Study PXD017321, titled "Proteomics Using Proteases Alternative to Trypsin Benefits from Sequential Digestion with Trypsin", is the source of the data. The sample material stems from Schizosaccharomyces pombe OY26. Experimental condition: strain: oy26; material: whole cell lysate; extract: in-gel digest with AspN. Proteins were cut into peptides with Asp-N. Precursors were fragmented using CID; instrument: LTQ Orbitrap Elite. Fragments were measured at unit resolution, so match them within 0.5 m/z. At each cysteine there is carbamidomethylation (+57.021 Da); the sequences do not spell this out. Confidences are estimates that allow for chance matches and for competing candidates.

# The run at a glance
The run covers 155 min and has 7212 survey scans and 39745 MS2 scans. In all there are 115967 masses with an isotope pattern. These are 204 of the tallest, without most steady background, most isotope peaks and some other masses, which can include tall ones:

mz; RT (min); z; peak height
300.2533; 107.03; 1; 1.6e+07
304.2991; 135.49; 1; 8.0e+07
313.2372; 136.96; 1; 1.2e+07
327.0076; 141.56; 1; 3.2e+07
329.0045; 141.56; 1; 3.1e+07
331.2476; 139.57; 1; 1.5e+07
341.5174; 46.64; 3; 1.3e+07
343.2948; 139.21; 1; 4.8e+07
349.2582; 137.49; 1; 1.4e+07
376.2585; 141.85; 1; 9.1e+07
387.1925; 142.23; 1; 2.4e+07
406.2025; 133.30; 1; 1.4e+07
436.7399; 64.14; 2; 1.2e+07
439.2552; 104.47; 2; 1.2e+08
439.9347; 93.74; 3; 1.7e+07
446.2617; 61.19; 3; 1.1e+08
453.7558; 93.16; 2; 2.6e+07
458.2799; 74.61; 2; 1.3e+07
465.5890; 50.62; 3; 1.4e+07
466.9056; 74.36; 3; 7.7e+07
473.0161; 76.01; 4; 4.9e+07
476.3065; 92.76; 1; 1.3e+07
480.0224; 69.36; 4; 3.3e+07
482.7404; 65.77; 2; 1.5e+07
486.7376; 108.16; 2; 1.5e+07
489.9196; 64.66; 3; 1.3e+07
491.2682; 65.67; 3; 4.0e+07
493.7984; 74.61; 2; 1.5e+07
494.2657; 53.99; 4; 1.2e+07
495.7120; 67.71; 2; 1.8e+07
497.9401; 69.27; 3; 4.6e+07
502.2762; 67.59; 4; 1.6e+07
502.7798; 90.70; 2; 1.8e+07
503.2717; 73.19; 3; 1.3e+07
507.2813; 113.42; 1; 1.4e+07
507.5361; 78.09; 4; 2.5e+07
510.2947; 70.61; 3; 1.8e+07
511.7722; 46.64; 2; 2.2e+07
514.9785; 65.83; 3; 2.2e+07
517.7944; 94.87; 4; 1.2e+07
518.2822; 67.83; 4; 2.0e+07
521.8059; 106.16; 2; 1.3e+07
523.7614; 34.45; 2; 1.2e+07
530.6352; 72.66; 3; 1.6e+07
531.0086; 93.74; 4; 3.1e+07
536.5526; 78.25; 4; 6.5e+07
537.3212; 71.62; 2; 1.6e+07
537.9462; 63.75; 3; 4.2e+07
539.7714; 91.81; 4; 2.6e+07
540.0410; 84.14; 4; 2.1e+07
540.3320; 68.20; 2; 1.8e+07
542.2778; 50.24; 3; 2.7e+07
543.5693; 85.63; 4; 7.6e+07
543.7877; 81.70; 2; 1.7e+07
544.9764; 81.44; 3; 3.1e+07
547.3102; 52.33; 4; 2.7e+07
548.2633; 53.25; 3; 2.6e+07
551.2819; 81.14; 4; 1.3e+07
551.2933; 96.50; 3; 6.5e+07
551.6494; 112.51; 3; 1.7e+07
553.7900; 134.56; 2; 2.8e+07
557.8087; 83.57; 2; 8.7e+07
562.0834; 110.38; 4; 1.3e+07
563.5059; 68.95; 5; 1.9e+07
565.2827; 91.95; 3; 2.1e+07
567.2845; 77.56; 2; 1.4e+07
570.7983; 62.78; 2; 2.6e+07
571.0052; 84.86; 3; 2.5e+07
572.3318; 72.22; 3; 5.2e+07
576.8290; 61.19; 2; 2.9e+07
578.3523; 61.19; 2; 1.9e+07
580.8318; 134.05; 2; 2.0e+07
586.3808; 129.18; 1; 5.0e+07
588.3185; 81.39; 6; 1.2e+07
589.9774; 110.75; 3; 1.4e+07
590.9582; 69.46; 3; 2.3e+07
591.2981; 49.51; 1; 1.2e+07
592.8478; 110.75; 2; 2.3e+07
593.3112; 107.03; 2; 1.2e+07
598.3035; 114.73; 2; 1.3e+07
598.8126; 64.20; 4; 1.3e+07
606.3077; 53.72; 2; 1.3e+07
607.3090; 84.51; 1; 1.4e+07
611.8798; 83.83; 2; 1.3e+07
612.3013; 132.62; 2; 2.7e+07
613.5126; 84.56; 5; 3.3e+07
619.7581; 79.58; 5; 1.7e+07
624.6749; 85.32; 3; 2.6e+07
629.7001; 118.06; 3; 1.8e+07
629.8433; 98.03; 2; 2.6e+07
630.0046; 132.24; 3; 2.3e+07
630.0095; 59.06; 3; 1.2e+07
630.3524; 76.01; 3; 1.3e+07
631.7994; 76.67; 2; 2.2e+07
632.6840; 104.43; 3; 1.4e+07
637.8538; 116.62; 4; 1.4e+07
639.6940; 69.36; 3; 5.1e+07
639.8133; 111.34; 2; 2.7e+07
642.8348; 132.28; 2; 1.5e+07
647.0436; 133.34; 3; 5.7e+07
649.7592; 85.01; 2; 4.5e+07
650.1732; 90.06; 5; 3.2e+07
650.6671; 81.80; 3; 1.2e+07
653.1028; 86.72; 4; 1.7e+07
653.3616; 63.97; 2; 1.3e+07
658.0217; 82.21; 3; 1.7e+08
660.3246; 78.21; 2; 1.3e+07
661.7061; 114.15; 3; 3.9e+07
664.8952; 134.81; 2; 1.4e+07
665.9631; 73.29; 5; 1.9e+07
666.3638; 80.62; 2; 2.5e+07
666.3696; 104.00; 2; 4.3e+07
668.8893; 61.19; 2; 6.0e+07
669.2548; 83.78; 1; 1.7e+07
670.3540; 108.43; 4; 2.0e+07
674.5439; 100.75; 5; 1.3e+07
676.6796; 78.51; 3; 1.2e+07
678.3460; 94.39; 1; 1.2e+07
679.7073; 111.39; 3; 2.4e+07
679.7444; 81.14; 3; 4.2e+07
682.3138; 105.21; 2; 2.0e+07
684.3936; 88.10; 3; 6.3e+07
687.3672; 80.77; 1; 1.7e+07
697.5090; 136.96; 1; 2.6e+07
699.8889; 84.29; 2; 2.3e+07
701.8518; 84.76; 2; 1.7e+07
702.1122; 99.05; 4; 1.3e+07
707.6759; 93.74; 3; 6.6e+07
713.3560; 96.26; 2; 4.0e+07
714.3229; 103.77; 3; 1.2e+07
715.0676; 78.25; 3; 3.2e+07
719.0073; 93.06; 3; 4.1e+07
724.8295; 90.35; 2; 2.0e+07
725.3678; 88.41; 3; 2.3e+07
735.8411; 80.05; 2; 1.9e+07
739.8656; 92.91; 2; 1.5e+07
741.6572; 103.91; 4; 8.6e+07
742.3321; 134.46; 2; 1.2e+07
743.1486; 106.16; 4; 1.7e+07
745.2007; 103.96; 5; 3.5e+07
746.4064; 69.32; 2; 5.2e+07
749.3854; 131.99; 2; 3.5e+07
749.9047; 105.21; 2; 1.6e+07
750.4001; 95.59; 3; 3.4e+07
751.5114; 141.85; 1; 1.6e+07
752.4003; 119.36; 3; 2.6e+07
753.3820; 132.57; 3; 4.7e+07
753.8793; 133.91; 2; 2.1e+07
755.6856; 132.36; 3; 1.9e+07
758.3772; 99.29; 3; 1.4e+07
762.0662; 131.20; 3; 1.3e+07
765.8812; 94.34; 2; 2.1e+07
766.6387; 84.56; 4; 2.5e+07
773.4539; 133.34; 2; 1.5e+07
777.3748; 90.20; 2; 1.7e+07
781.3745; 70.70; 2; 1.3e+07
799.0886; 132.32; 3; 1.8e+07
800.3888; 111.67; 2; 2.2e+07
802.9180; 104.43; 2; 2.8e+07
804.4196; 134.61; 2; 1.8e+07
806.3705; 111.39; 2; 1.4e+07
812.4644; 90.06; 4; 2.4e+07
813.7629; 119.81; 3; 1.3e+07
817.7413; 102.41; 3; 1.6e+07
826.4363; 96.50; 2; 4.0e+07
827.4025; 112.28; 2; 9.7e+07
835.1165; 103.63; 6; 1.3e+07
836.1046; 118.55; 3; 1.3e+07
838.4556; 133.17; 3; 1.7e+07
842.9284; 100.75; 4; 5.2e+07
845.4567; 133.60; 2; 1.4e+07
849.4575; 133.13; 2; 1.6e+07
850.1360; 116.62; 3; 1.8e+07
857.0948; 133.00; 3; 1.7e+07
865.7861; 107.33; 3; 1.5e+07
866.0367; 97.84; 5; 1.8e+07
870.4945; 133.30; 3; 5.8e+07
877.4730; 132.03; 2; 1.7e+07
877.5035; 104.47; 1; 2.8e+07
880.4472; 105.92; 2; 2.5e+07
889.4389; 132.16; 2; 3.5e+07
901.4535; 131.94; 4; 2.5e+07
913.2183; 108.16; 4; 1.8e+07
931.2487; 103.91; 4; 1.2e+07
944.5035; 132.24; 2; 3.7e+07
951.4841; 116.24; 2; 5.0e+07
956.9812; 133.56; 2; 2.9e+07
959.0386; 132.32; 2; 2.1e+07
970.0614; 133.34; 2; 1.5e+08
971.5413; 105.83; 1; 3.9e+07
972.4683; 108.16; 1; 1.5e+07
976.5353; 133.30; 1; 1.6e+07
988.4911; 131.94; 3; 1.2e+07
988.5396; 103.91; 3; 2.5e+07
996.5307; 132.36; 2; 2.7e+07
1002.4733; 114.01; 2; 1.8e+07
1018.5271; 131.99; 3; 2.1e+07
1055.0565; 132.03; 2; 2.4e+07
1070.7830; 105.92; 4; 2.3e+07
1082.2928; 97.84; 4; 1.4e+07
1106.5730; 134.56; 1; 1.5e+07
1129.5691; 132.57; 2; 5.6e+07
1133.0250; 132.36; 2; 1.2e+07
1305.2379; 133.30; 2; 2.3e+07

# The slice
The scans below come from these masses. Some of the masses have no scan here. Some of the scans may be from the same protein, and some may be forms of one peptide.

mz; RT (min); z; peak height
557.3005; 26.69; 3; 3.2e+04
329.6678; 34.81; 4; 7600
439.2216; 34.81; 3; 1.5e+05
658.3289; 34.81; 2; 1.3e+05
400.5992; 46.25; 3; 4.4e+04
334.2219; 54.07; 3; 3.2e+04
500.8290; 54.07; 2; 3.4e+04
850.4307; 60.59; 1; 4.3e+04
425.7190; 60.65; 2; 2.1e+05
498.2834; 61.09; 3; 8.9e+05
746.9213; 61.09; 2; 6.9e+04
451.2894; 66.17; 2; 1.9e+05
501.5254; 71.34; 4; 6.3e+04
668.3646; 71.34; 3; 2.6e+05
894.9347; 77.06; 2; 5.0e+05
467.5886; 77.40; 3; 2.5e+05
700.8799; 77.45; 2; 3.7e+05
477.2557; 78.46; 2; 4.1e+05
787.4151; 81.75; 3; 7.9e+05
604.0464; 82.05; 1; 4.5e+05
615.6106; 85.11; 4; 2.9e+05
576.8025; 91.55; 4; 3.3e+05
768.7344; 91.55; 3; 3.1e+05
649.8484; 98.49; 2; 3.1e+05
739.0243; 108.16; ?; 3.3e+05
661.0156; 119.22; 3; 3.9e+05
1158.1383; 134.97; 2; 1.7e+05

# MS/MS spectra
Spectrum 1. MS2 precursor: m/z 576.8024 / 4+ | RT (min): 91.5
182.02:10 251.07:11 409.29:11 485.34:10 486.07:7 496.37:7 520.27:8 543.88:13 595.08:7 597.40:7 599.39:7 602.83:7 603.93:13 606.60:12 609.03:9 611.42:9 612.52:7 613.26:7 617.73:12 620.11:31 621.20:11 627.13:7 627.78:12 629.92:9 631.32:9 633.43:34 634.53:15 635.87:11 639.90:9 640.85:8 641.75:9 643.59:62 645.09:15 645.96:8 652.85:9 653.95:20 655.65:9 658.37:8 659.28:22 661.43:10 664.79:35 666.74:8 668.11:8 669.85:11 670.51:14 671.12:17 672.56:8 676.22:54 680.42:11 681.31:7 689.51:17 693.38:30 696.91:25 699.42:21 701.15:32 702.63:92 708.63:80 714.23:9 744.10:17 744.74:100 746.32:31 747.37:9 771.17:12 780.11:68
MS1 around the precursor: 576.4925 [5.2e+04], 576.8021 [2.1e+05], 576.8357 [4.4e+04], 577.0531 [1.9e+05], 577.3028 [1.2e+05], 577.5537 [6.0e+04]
Leading candidate: DYKPELASDPIIRSHLSSLY
Conf.: near certain
Runners-up: nothing close
Source protein: Probable 26S proteasome regulatory subunit rpn6 (rpn6, Q9P7S2)
What each peak is: {"y(1)": 182.02, "a(2)": 251.07, "b(7)²⁺": 409.29, "b(5) or y(17)³⁺": 633.43, "y(11)²⁺": 643.59, "y(18)³⁺": 676.22, "y(12)²⁺": 701.15, "b(19)³⁺": 708.63, "y(13)²⁺": 744.74, "b(6)": 746.32, "b(6) M+1": 747.37, "y(14)²⁺": 780.11}

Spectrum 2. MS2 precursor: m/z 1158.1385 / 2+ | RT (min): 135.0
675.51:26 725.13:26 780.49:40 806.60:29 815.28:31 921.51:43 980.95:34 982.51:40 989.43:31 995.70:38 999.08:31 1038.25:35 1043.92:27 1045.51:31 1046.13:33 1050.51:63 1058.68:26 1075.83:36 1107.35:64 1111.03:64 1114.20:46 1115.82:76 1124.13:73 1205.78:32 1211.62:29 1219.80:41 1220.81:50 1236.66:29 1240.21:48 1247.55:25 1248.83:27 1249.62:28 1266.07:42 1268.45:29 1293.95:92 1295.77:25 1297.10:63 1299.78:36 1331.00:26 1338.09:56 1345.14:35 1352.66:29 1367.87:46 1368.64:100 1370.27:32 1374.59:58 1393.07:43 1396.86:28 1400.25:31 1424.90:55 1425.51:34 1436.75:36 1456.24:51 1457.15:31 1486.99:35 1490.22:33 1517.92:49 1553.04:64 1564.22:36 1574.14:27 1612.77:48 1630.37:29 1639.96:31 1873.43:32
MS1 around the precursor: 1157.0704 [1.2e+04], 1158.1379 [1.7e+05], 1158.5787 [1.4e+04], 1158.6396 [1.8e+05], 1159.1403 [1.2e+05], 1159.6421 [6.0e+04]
Leading candidate: no reliable match

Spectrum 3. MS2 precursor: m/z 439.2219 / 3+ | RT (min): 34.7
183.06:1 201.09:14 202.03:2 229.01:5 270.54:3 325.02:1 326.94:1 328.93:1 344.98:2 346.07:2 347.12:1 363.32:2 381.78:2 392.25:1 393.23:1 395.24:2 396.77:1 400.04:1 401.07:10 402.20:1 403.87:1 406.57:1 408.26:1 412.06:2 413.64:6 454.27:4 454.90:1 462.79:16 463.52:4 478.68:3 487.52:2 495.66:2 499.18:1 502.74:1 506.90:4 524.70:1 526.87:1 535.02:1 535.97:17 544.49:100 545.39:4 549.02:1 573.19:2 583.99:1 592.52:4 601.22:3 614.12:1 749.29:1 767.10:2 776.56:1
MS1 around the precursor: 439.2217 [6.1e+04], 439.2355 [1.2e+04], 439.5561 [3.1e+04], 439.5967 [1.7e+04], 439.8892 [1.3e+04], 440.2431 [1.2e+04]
Leading candidate: DLYVRENRHN
Conf.: very likely
Runners-up: nothing close
Source protein: Probable 26S proteasome regulatory subunit rpn6 (rpn6, Q9P7S2)
What each peak is: {"a(2)": 201.09, "b(2)": 229.01, "y(8)³⁺": 363.32, "y(9)³⁺": 401.07, "y(7)²⁺": 462.79, "y(8)²⁺": 544.49}

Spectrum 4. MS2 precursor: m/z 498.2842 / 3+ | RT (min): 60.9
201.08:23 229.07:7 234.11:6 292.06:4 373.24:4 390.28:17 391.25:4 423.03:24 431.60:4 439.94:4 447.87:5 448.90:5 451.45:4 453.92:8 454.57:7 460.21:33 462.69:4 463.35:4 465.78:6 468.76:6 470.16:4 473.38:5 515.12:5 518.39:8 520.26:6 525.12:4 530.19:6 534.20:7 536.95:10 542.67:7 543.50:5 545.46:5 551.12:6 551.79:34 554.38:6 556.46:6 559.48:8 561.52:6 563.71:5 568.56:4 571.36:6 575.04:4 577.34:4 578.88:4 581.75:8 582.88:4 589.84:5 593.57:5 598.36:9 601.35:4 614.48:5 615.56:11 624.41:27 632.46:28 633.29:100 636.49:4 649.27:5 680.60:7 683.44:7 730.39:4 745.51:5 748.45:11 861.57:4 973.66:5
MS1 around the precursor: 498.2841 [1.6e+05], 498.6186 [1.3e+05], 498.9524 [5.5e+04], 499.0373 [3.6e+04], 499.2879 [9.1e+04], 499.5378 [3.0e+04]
Leading candidate: DLYKEVLNKGVSK
Conf.: near certain
Runners-up: nothing close
Source protein: Probable 26S proteasome regulatory subunit rpn6 (rpn6, Q9P7S2)
What each peak is: {"a(2)": 201.08, "b(2)": 229.07, "y(2)": 234.11, "y(4)": 390.28, "y(4) M+1": 391.25, "y(8)²⁺": 423.03, "y(12)³⁺": 460.21, "y(5)": 518.39, "b(4)": 520.26, "y(10)²⁺": 551.79, "y(6)": 632.46, "y(11)²⁺": 633.29, "b(5)": 649.27, "b(6)-H2O": 730.39, "y(7)": 745.51, "b(6)": 748.45, "b(7)": 861.57, "y(9)": 973.66}

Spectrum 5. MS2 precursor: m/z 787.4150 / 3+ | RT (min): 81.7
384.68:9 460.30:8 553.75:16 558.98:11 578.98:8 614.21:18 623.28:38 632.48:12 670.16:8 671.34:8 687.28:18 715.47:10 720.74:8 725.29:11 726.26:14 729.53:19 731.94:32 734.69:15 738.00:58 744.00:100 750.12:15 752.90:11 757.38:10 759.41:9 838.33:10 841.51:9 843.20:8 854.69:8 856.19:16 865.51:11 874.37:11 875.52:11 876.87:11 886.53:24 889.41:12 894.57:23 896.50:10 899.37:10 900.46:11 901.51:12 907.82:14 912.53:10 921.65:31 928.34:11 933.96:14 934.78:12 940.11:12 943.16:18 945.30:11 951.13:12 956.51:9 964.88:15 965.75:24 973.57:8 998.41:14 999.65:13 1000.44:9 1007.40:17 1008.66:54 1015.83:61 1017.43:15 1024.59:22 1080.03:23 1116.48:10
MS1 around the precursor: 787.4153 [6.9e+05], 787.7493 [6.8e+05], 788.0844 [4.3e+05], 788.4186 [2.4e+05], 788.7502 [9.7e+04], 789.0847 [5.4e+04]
Leading candidate: [Acetyl]-SSKSSLELANNAVKSNDIEKAI
Conf.: near certain
Runners-up: nothing close
Source protein: Probable 26S proteasome regulatory subunit rpn6 (rpn6, Q9P7S2)
What each peak is: {"y(4)": 460.30, "b(12)²⁺": 623.28, "y(14)²⁺": 744.00, "b(8)": 874.37, "y(8)": 889.41, "b(17)²⁺": 894.57, "y(17)²⁺": 921.65, "b(18)²⁺": 951.13, "y(19)²⁺": 1008.66, "b(19)²⁺": 1015.83, "y(9)": 1017.43, "y(10) or y(21)²⁺": 1116.48}

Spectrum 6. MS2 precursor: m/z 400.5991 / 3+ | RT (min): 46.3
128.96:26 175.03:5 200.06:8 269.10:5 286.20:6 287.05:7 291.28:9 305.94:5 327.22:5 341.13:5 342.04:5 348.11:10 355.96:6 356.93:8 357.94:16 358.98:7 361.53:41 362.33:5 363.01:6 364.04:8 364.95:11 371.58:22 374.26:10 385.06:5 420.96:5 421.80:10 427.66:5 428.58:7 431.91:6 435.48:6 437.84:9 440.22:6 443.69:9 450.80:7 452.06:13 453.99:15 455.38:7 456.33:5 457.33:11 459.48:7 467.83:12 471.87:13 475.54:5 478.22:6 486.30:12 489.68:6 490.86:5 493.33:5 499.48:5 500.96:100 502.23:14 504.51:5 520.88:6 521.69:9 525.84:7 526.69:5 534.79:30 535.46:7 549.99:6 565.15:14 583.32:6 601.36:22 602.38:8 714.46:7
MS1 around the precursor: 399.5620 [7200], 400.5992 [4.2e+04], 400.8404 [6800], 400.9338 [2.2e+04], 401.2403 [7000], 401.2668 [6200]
Leading candidate: AKSAKIVRTLI
Conf.: near certain
Runners-up: nothing close
Source protein: Probable 26S proteasome regulatory subunit rpn6 (rpn6, Q9P7S2)
What each peak is: {"b(2)": 200.06, "b(3)-H2O": 269.10, "b(3)": 287.05, "b(6)-H2O²⁺": 291.28, "y(6)²⁺ or b(4)": 357.94, "y(7)²⁺": 421.80, "y(8)²⁺": 457.33, "b(5)": 486.30, "y(9)²⁺": 500.96, "y(4)": 502.23, "b(10)²⁺": 534.79, "y(10)²⁺": 565.15, "y(5)": 601.36, "y(5) M+1": 602.38, "y(6)": 714.46}

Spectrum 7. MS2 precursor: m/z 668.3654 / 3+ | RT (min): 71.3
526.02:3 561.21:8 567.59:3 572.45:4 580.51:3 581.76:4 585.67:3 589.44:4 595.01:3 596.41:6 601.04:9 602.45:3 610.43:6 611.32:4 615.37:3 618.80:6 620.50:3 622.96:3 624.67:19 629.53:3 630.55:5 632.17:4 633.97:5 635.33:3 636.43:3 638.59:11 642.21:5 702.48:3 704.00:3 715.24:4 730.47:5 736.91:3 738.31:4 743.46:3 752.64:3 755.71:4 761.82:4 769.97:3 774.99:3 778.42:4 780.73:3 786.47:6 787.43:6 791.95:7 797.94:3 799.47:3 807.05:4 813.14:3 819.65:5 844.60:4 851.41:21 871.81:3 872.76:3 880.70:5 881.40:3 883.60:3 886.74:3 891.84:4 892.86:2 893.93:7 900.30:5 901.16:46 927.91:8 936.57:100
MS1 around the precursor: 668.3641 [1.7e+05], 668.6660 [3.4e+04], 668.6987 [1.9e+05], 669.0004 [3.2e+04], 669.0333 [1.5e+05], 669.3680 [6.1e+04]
Leading candidate: DKFSGEKKSLPLQIEVAN
Conf.: very likely
Runners-up: nothing close
Source protein: Probable 26S proteasome regulatory subunit rpn6 (rpn6, Q9P7S2)
What each peak is: {"b(10)²⁺": 561.21, "b(15)²⁺": 851.41}

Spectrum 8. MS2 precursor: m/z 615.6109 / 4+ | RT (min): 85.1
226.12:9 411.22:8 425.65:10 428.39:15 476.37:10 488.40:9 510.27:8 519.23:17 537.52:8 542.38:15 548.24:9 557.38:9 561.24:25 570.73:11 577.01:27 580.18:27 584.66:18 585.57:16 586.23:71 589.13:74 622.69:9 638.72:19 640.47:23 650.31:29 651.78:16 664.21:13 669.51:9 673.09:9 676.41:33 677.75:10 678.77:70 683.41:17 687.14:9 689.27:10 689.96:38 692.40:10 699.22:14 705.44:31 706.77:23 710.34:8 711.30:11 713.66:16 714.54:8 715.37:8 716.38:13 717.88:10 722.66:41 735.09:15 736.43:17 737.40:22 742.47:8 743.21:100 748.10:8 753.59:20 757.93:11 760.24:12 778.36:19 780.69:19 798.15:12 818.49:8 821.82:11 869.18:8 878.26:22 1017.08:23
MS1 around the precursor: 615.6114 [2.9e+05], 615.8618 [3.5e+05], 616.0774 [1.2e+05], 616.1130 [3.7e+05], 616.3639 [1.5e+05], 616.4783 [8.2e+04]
Leading candidate: [Acetyl]-SKANISSKLKKVVESIYNPKLA
Conf.: near certain
Runners-up: nothing close
Source protein: Protein NIF3 homolog (SPCC126.12, O94404)
What each peak is: {"y(4)-NH3": 411.22, "y(4)": 428.39, "y(5)": 542.38, "b(12)²⁺": 664.21, "y(6)": 705.44, "b(13)²⁺": 713.66, "b(14)²⁺": 778.36, "y(7)": 818.49, "b(15)²⁺": 821.82, "b(16)-H2O²⁺": 869.18, "b(16)²⁺": 878.26}

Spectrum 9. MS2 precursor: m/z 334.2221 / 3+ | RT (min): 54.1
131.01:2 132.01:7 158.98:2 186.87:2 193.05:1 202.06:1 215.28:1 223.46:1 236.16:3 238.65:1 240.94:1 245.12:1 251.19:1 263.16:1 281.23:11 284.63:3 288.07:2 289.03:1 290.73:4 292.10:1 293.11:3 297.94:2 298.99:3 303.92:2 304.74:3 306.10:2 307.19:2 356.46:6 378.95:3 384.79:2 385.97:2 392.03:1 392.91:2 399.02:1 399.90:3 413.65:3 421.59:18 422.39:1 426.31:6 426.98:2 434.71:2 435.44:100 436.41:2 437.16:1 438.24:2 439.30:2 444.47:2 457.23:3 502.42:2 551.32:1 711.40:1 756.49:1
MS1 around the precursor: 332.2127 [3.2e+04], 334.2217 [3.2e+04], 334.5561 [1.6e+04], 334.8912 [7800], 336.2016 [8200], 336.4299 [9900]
Against scan 6, this peptide measures about 199.13 Da lighter. The peaks in common include that scan's y(4), y(7)²⁺ and y(8)²⁺. Moved by the same mass, divided by the ion's charge: that scan's b(10)²⁺ to 435.44 (b(8)²⁺ here).
Leading candidate: SAKIVRTLI
Conf.: very likely
Runners-up: SKVAIRTLL (long shot)
The evidence is split between these peptides.
Source protein: Probable 26S proteasome regulatory subunit rpn6 (rpn6, Q9P7S2)
What each peak is, taking the likeliest candidate: {"y(1)": 132.01, "b(2)": 158.98, "b(7)²⁺": 378.95, "y(7)²⁺": 421.59, "b(8)-H2O²⁺": 426.31, "b(8)²⁺": 435.44, "y(8)²⁺": 457.23, "y(4)": 502.42}

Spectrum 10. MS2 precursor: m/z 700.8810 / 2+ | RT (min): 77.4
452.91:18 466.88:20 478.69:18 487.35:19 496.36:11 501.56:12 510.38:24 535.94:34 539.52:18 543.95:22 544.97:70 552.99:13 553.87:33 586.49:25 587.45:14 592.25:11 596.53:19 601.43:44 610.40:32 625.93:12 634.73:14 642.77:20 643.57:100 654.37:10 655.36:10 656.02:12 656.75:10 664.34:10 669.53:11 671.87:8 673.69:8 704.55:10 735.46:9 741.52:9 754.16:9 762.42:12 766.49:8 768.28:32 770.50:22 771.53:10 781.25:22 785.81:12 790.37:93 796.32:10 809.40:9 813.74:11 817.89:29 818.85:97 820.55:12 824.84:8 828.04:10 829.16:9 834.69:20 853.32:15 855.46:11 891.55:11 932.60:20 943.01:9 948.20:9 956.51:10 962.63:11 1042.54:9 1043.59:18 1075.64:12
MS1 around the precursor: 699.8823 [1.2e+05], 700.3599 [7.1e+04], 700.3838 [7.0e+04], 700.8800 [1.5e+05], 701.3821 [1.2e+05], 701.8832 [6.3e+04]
Leading candidate: DPIIRSHLSSLY
Conf.: very likely
Runners-up: nothing close
Source protein: Probable 26S proteasome regulatory subunit rpn6 (rpn6, Q9P7S2)
What each peak is: {"b(10)²⁺": 553.87, "b(11)²⁺": 610.40, "y(11)²⁺": 643.57, "b(6)-H2O": 664.34, "b(8)": 932.60, "y(8)": 962.63, "y(9)": 1075.64}

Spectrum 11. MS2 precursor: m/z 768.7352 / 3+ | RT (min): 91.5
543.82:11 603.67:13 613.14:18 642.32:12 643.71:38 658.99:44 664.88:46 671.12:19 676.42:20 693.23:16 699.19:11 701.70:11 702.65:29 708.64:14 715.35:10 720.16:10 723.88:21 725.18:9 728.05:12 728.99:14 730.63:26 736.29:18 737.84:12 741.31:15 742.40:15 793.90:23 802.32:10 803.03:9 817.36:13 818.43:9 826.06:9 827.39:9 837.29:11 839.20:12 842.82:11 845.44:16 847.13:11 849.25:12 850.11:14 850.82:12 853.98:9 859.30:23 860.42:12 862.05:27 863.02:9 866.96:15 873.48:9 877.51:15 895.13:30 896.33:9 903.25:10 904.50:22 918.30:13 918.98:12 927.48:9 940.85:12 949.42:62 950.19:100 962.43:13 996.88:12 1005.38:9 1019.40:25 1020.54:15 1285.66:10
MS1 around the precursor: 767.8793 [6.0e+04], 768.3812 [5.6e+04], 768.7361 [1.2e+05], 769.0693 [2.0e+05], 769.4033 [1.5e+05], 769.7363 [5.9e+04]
Leading candidate: DYKPELASDPIIRSHLSSLY
Conf.: very likely
Runners-up: nothing close
Source protein: Probable 26S proteasome regulatory subunit rpn6 (rpn6, Q9P7S2)
What each peak is: {"y(11)²⁺": 643.71, "b(7)": 817.36, "b(7) M+1": 818.43, "b(15)²⁺": 862.05, "b(8)": 904.50, "y(17)²⁺": 949.42, "y(8)": 962.43, "b(9)": 1019.40, "b(9) M+1": 1020.54, "y(11)": 1285.66}

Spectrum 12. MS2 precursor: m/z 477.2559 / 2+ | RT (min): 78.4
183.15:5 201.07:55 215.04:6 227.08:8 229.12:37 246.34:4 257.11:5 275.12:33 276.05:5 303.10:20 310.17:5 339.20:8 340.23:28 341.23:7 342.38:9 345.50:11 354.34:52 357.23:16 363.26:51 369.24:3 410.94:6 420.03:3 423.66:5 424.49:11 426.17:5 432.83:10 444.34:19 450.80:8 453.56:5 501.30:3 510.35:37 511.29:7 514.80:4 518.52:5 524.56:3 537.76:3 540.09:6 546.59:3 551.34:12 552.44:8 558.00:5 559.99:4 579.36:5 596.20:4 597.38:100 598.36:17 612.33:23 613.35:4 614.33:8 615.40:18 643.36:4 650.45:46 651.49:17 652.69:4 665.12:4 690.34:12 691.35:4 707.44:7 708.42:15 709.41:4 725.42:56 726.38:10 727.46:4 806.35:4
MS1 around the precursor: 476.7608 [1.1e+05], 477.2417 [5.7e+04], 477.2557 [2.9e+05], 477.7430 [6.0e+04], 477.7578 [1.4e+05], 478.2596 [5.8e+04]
Leading candidate: DLQSGILHA
Conf.: near certain
Runners-up: nothing close
Source protein: Probable 26S proteasome regulatory subunit rpn6 (rpn6, Q9P7S2)
What each peak is: {"a(2)": 201.07, "y(2)": 227.08, "b(2)": 229.12, "b(3)-H2O": 339.20, "y(3) or b(3)-NH3": 340.23, "b(3)": 357.23, "y(7)²⁺": 363.26, "b(4)-H2O": 426.17, "b(8)²⁺": 432.83, "b(4)": 444.34, "b(5)": 501.30, "y(5)": 510.35, "y(5) M+1": 511.29, "y(6)-H2O": 579.36, "y(6)": 597.38, "y(6) M+1": 598.36, "b(6)": 614.33, "y(7)-H2O": 707.44, "y(7)-NH3": 708.42, "y(7)": 725.42, "y(7) M+1": 726.38, "b(7)": 727.46}

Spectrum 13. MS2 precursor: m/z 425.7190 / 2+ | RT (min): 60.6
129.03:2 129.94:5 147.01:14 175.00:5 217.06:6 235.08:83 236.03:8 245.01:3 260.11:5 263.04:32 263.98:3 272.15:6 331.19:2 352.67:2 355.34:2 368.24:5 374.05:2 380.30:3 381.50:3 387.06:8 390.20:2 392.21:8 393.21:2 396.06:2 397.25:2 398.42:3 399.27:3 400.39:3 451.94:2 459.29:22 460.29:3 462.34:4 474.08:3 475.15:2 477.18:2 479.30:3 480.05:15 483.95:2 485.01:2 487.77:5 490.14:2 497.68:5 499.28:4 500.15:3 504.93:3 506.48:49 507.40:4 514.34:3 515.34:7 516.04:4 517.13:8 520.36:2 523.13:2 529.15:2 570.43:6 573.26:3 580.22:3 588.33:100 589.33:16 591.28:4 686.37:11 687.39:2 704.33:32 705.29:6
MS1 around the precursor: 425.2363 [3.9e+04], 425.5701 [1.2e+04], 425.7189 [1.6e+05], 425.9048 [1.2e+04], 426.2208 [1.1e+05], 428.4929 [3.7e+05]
Leading candidate: DFEKALQ
Conf.: near certain
Runners-up: nothing close
Source protein: Probable 26S proteasome regulatory subunit rpn6 (rpn6, Q9P7S2)
What each peak is: {"y(1)-H2O": 129.03, "y(1)": 147.01, "a(2)": 235.08, "b(2)-H2O": 245.01, "y(2)": 260.11, "b(2)": 263.04, "y(3)": 331.19, "b(3)-H2O": 374.05, "b(3)": 392.21, "b(3) M+1": 393.21, "y(4)": 459.29, "y(4) M+1": 460.29, "b(5)-H2O": 573.26, "y(5)": 588.33, "y(5) M+1": 589.33, "b(5)": 591.28, "b(6)-H2O": 686.37, "b(6)": 704.33, "b(6) M+1": 705.29}

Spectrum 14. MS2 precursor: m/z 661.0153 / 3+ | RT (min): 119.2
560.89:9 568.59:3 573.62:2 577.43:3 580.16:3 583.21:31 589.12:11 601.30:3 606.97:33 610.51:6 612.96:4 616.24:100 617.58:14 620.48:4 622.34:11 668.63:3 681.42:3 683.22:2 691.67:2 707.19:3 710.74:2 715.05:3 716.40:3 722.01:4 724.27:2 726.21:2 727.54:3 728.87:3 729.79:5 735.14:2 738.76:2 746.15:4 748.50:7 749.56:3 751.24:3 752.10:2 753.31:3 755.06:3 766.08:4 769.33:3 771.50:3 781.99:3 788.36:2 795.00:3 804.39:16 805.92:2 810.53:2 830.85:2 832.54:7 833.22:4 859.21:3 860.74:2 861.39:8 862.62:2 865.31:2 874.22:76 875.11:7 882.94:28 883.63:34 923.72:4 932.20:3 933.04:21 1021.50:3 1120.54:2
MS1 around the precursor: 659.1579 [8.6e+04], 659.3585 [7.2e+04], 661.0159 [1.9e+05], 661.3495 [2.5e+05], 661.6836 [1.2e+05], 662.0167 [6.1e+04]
Leading candidate: DKTYEAALEVIKNMGTVV
Conf.: near certain
Runners-up: nothing close
Source protein: Probable 26S proteasome regulatory subunit rpn6 (rpn6, Q9P7S2)
What each peak is: {"b(10)²⁺": 560.89, "b(16)³⁺": 589.12, "b(11)²⁺": 617.58, "b(17)³⁺": 622.34, "y(7)": 748.50, "y(7) M+1": 749.56, "b(14)²⁺": 804.39, "y(8)": 861.39, "b(16)-H2O²⁺": 874.22, "b(16)²⁺": 882.94, "b(9)": 1021.50, "b(10)": 1120.54}

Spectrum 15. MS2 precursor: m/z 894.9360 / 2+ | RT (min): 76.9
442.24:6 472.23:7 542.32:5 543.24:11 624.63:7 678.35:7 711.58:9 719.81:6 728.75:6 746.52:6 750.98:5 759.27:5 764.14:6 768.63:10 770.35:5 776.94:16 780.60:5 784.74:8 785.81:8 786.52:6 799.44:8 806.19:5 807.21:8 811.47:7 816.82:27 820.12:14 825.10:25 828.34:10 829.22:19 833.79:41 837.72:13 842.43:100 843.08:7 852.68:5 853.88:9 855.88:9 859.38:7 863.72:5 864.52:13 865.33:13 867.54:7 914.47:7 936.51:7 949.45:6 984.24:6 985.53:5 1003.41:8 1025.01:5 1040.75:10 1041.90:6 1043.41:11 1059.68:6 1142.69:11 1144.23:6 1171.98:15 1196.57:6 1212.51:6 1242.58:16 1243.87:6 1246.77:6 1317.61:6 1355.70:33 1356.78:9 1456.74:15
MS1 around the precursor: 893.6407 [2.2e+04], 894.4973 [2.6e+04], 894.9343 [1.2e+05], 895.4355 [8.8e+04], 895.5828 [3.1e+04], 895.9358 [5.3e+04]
Leading candidate: DEKVANEQEQALTNLS
Conf.: near certain
Runners-up: nothing close
Source protein: Probable 26S proteasome regulatory subunit rpn6 (rpn6, Q9P7S2)
What each peak is: {"b(4)": 472.23, "b(5)": 543.24, "y(7)": 746.52, "b(7)": 786.52, "y(15)²⁺": 837.72, "b(15)²⁺": 842.43, "b(8)": 914.47, "y(9)-H2O": 985.53, "b(9)": 1043.41, "b(11)": 1242.58, "y(12)": 1317.61, "b(12)": 1355.70, "b(12) M+1": 1356.78, "b(13)": 1456.74}

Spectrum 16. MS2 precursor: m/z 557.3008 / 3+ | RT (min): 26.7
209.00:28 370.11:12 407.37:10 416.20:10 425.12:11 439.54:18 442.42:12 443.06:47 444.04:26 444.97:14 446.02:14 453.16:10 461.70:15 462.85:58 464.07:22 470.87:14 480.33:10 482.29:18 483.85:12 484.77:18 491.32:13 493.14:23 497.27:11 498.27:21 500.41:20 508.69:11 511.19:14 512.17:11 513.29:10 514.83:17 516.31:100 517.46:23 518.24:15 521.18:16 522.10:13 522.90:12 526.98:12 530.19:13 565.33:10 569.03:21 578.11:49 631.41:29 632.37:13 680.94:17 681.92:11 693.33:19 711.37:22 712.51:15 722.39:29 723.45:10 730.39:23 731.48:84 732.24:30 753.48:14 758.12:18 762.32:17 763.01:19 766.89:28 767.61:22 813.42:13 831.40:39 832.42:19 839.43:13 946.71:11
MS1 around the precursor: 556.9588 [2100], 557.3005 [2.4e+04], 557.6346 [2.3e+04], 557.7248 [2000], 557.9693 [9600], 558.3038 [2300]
Leading candidate: none found

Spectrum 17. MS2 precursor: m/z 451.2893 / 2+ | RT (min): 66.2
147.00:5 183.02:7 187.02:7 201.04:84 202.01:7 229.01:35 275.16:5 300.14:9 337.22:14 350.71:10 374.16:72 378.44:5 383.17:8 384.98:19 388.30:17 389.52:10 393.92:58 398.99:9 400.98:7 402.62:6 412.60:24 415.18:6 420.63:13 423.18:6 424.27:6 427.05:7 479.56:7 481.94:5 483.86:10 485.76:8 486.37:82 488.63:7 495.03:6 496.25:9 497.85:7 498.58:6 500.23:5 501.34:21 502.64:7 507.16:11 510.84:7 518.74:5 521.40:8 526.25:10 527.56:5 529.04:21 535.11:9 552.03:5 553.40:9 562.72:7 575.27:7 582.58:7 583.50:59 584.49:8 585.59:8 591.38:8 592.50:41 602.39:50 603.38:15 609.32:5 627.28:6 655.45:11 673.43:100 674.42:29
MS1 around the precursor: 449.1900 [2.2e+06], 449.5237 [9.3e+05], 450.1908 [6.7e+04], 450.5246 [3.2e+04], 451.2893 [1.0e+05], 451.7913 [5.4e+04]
Leading candidate: DLATLLKK
Conf.: near certain
Runners-up: nothing close
Source protein: Uncharacterized protein C1565.05 (SPAC1565.05, Q9P3A9)
What each peak is: {"y(1)": 147.00, "a(2)": 201.04, "b(2)": 229.01, "y(2)": 275.16, "b(3)": 300.14, "y(6)²⁺": 337.22, "b(4)-H2O": 383.17, "y(3)": 388.30, "y(7)²⁺": 393.92, "b(5)-H2O": 496.25, "y(4)": 501.34, "y(5)": 602.39, "y(5) M+1": 603.38, "b(6)-H2O": 609.32, "b(6)": 627.28, "y(6)-H2O": 655.45, "y(6)": 673.43, "y(6) M+1": 674.42}

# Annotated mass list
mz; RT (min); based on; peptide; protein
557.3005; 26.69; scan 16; no label; -
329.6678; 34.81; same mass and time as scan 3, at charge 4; DLYVRENRHN; rpn6
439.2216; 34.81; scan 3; DLYVRENRHN; rpn6
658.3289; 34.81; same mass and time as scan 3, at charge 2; DLYVRENRHN; rpn6
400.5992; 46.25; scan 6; AKSAKIVRTLI; rpn6
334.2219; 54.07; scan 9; SAKIVRTLI; rpn6
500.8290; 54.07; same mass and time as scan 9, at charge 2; SAKIVRTLI; rpn6
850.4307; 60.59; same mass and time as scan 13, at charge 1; DFEKALQ; rpn6
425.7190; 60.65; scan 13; DFEKALQ; rpn6
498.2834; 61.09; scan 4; DLYKEVLNKGVSK; rpn6
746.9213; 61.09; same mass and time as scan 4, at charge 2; DLYKEVLNKGVSK; rpn6
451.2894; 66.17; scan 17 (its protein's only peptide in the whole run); DLATLLKK; SPAC1565.05 (rests on one peptide)
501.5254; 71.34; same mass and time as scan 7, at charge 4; DKFSGEKKSLPLQIEVAN; rpn6
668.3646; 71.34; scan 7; DKFSGEKKSLPLQIEVAN; rpn6
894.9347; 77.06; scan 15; DEKVANEQEQALTNLS; rpn6
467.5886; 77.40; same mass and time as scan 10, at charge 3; DPIIRSHLSSLY; rpn6
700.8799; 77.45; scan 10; DPIIRSHLSSLY; rpn6
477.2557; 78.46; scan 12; DLQSGILHA; rpn6
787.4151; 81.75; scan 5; [Acetyl]-SSKSSLELANNAVKSNDIEKAI; rpn6
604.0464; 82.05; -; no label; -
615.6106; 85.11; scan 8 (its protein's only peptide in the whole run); [Acetyl]-SKANISSKLKKVVESIYNPKLA; SPCC126.12 (rests on one peptide)
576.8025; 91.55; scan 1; DYKPELASDPIIRSHLSSLY; rpn6
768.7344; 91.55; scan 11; DYKPELASDPIIRSHLSSLY; rpn6
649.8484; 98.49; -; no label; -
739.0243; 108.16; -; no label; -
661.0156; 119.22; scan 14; DKTYEAALEVIKNMGTVV; rpn6
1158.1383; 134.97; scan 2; no label; -

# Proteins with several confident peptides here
- Scans 1, 3, 4, 5, 6, 7, 9, 10, 11, 12, 13, 14 and 15: 12 peptides of Probable 26S proteasome regulatory subunit rpn6 (rpn6, Q9P7S2). These scans cover residues 2-62, 81-109, 209-217, 299-325 and 392-409 of its 421 residues.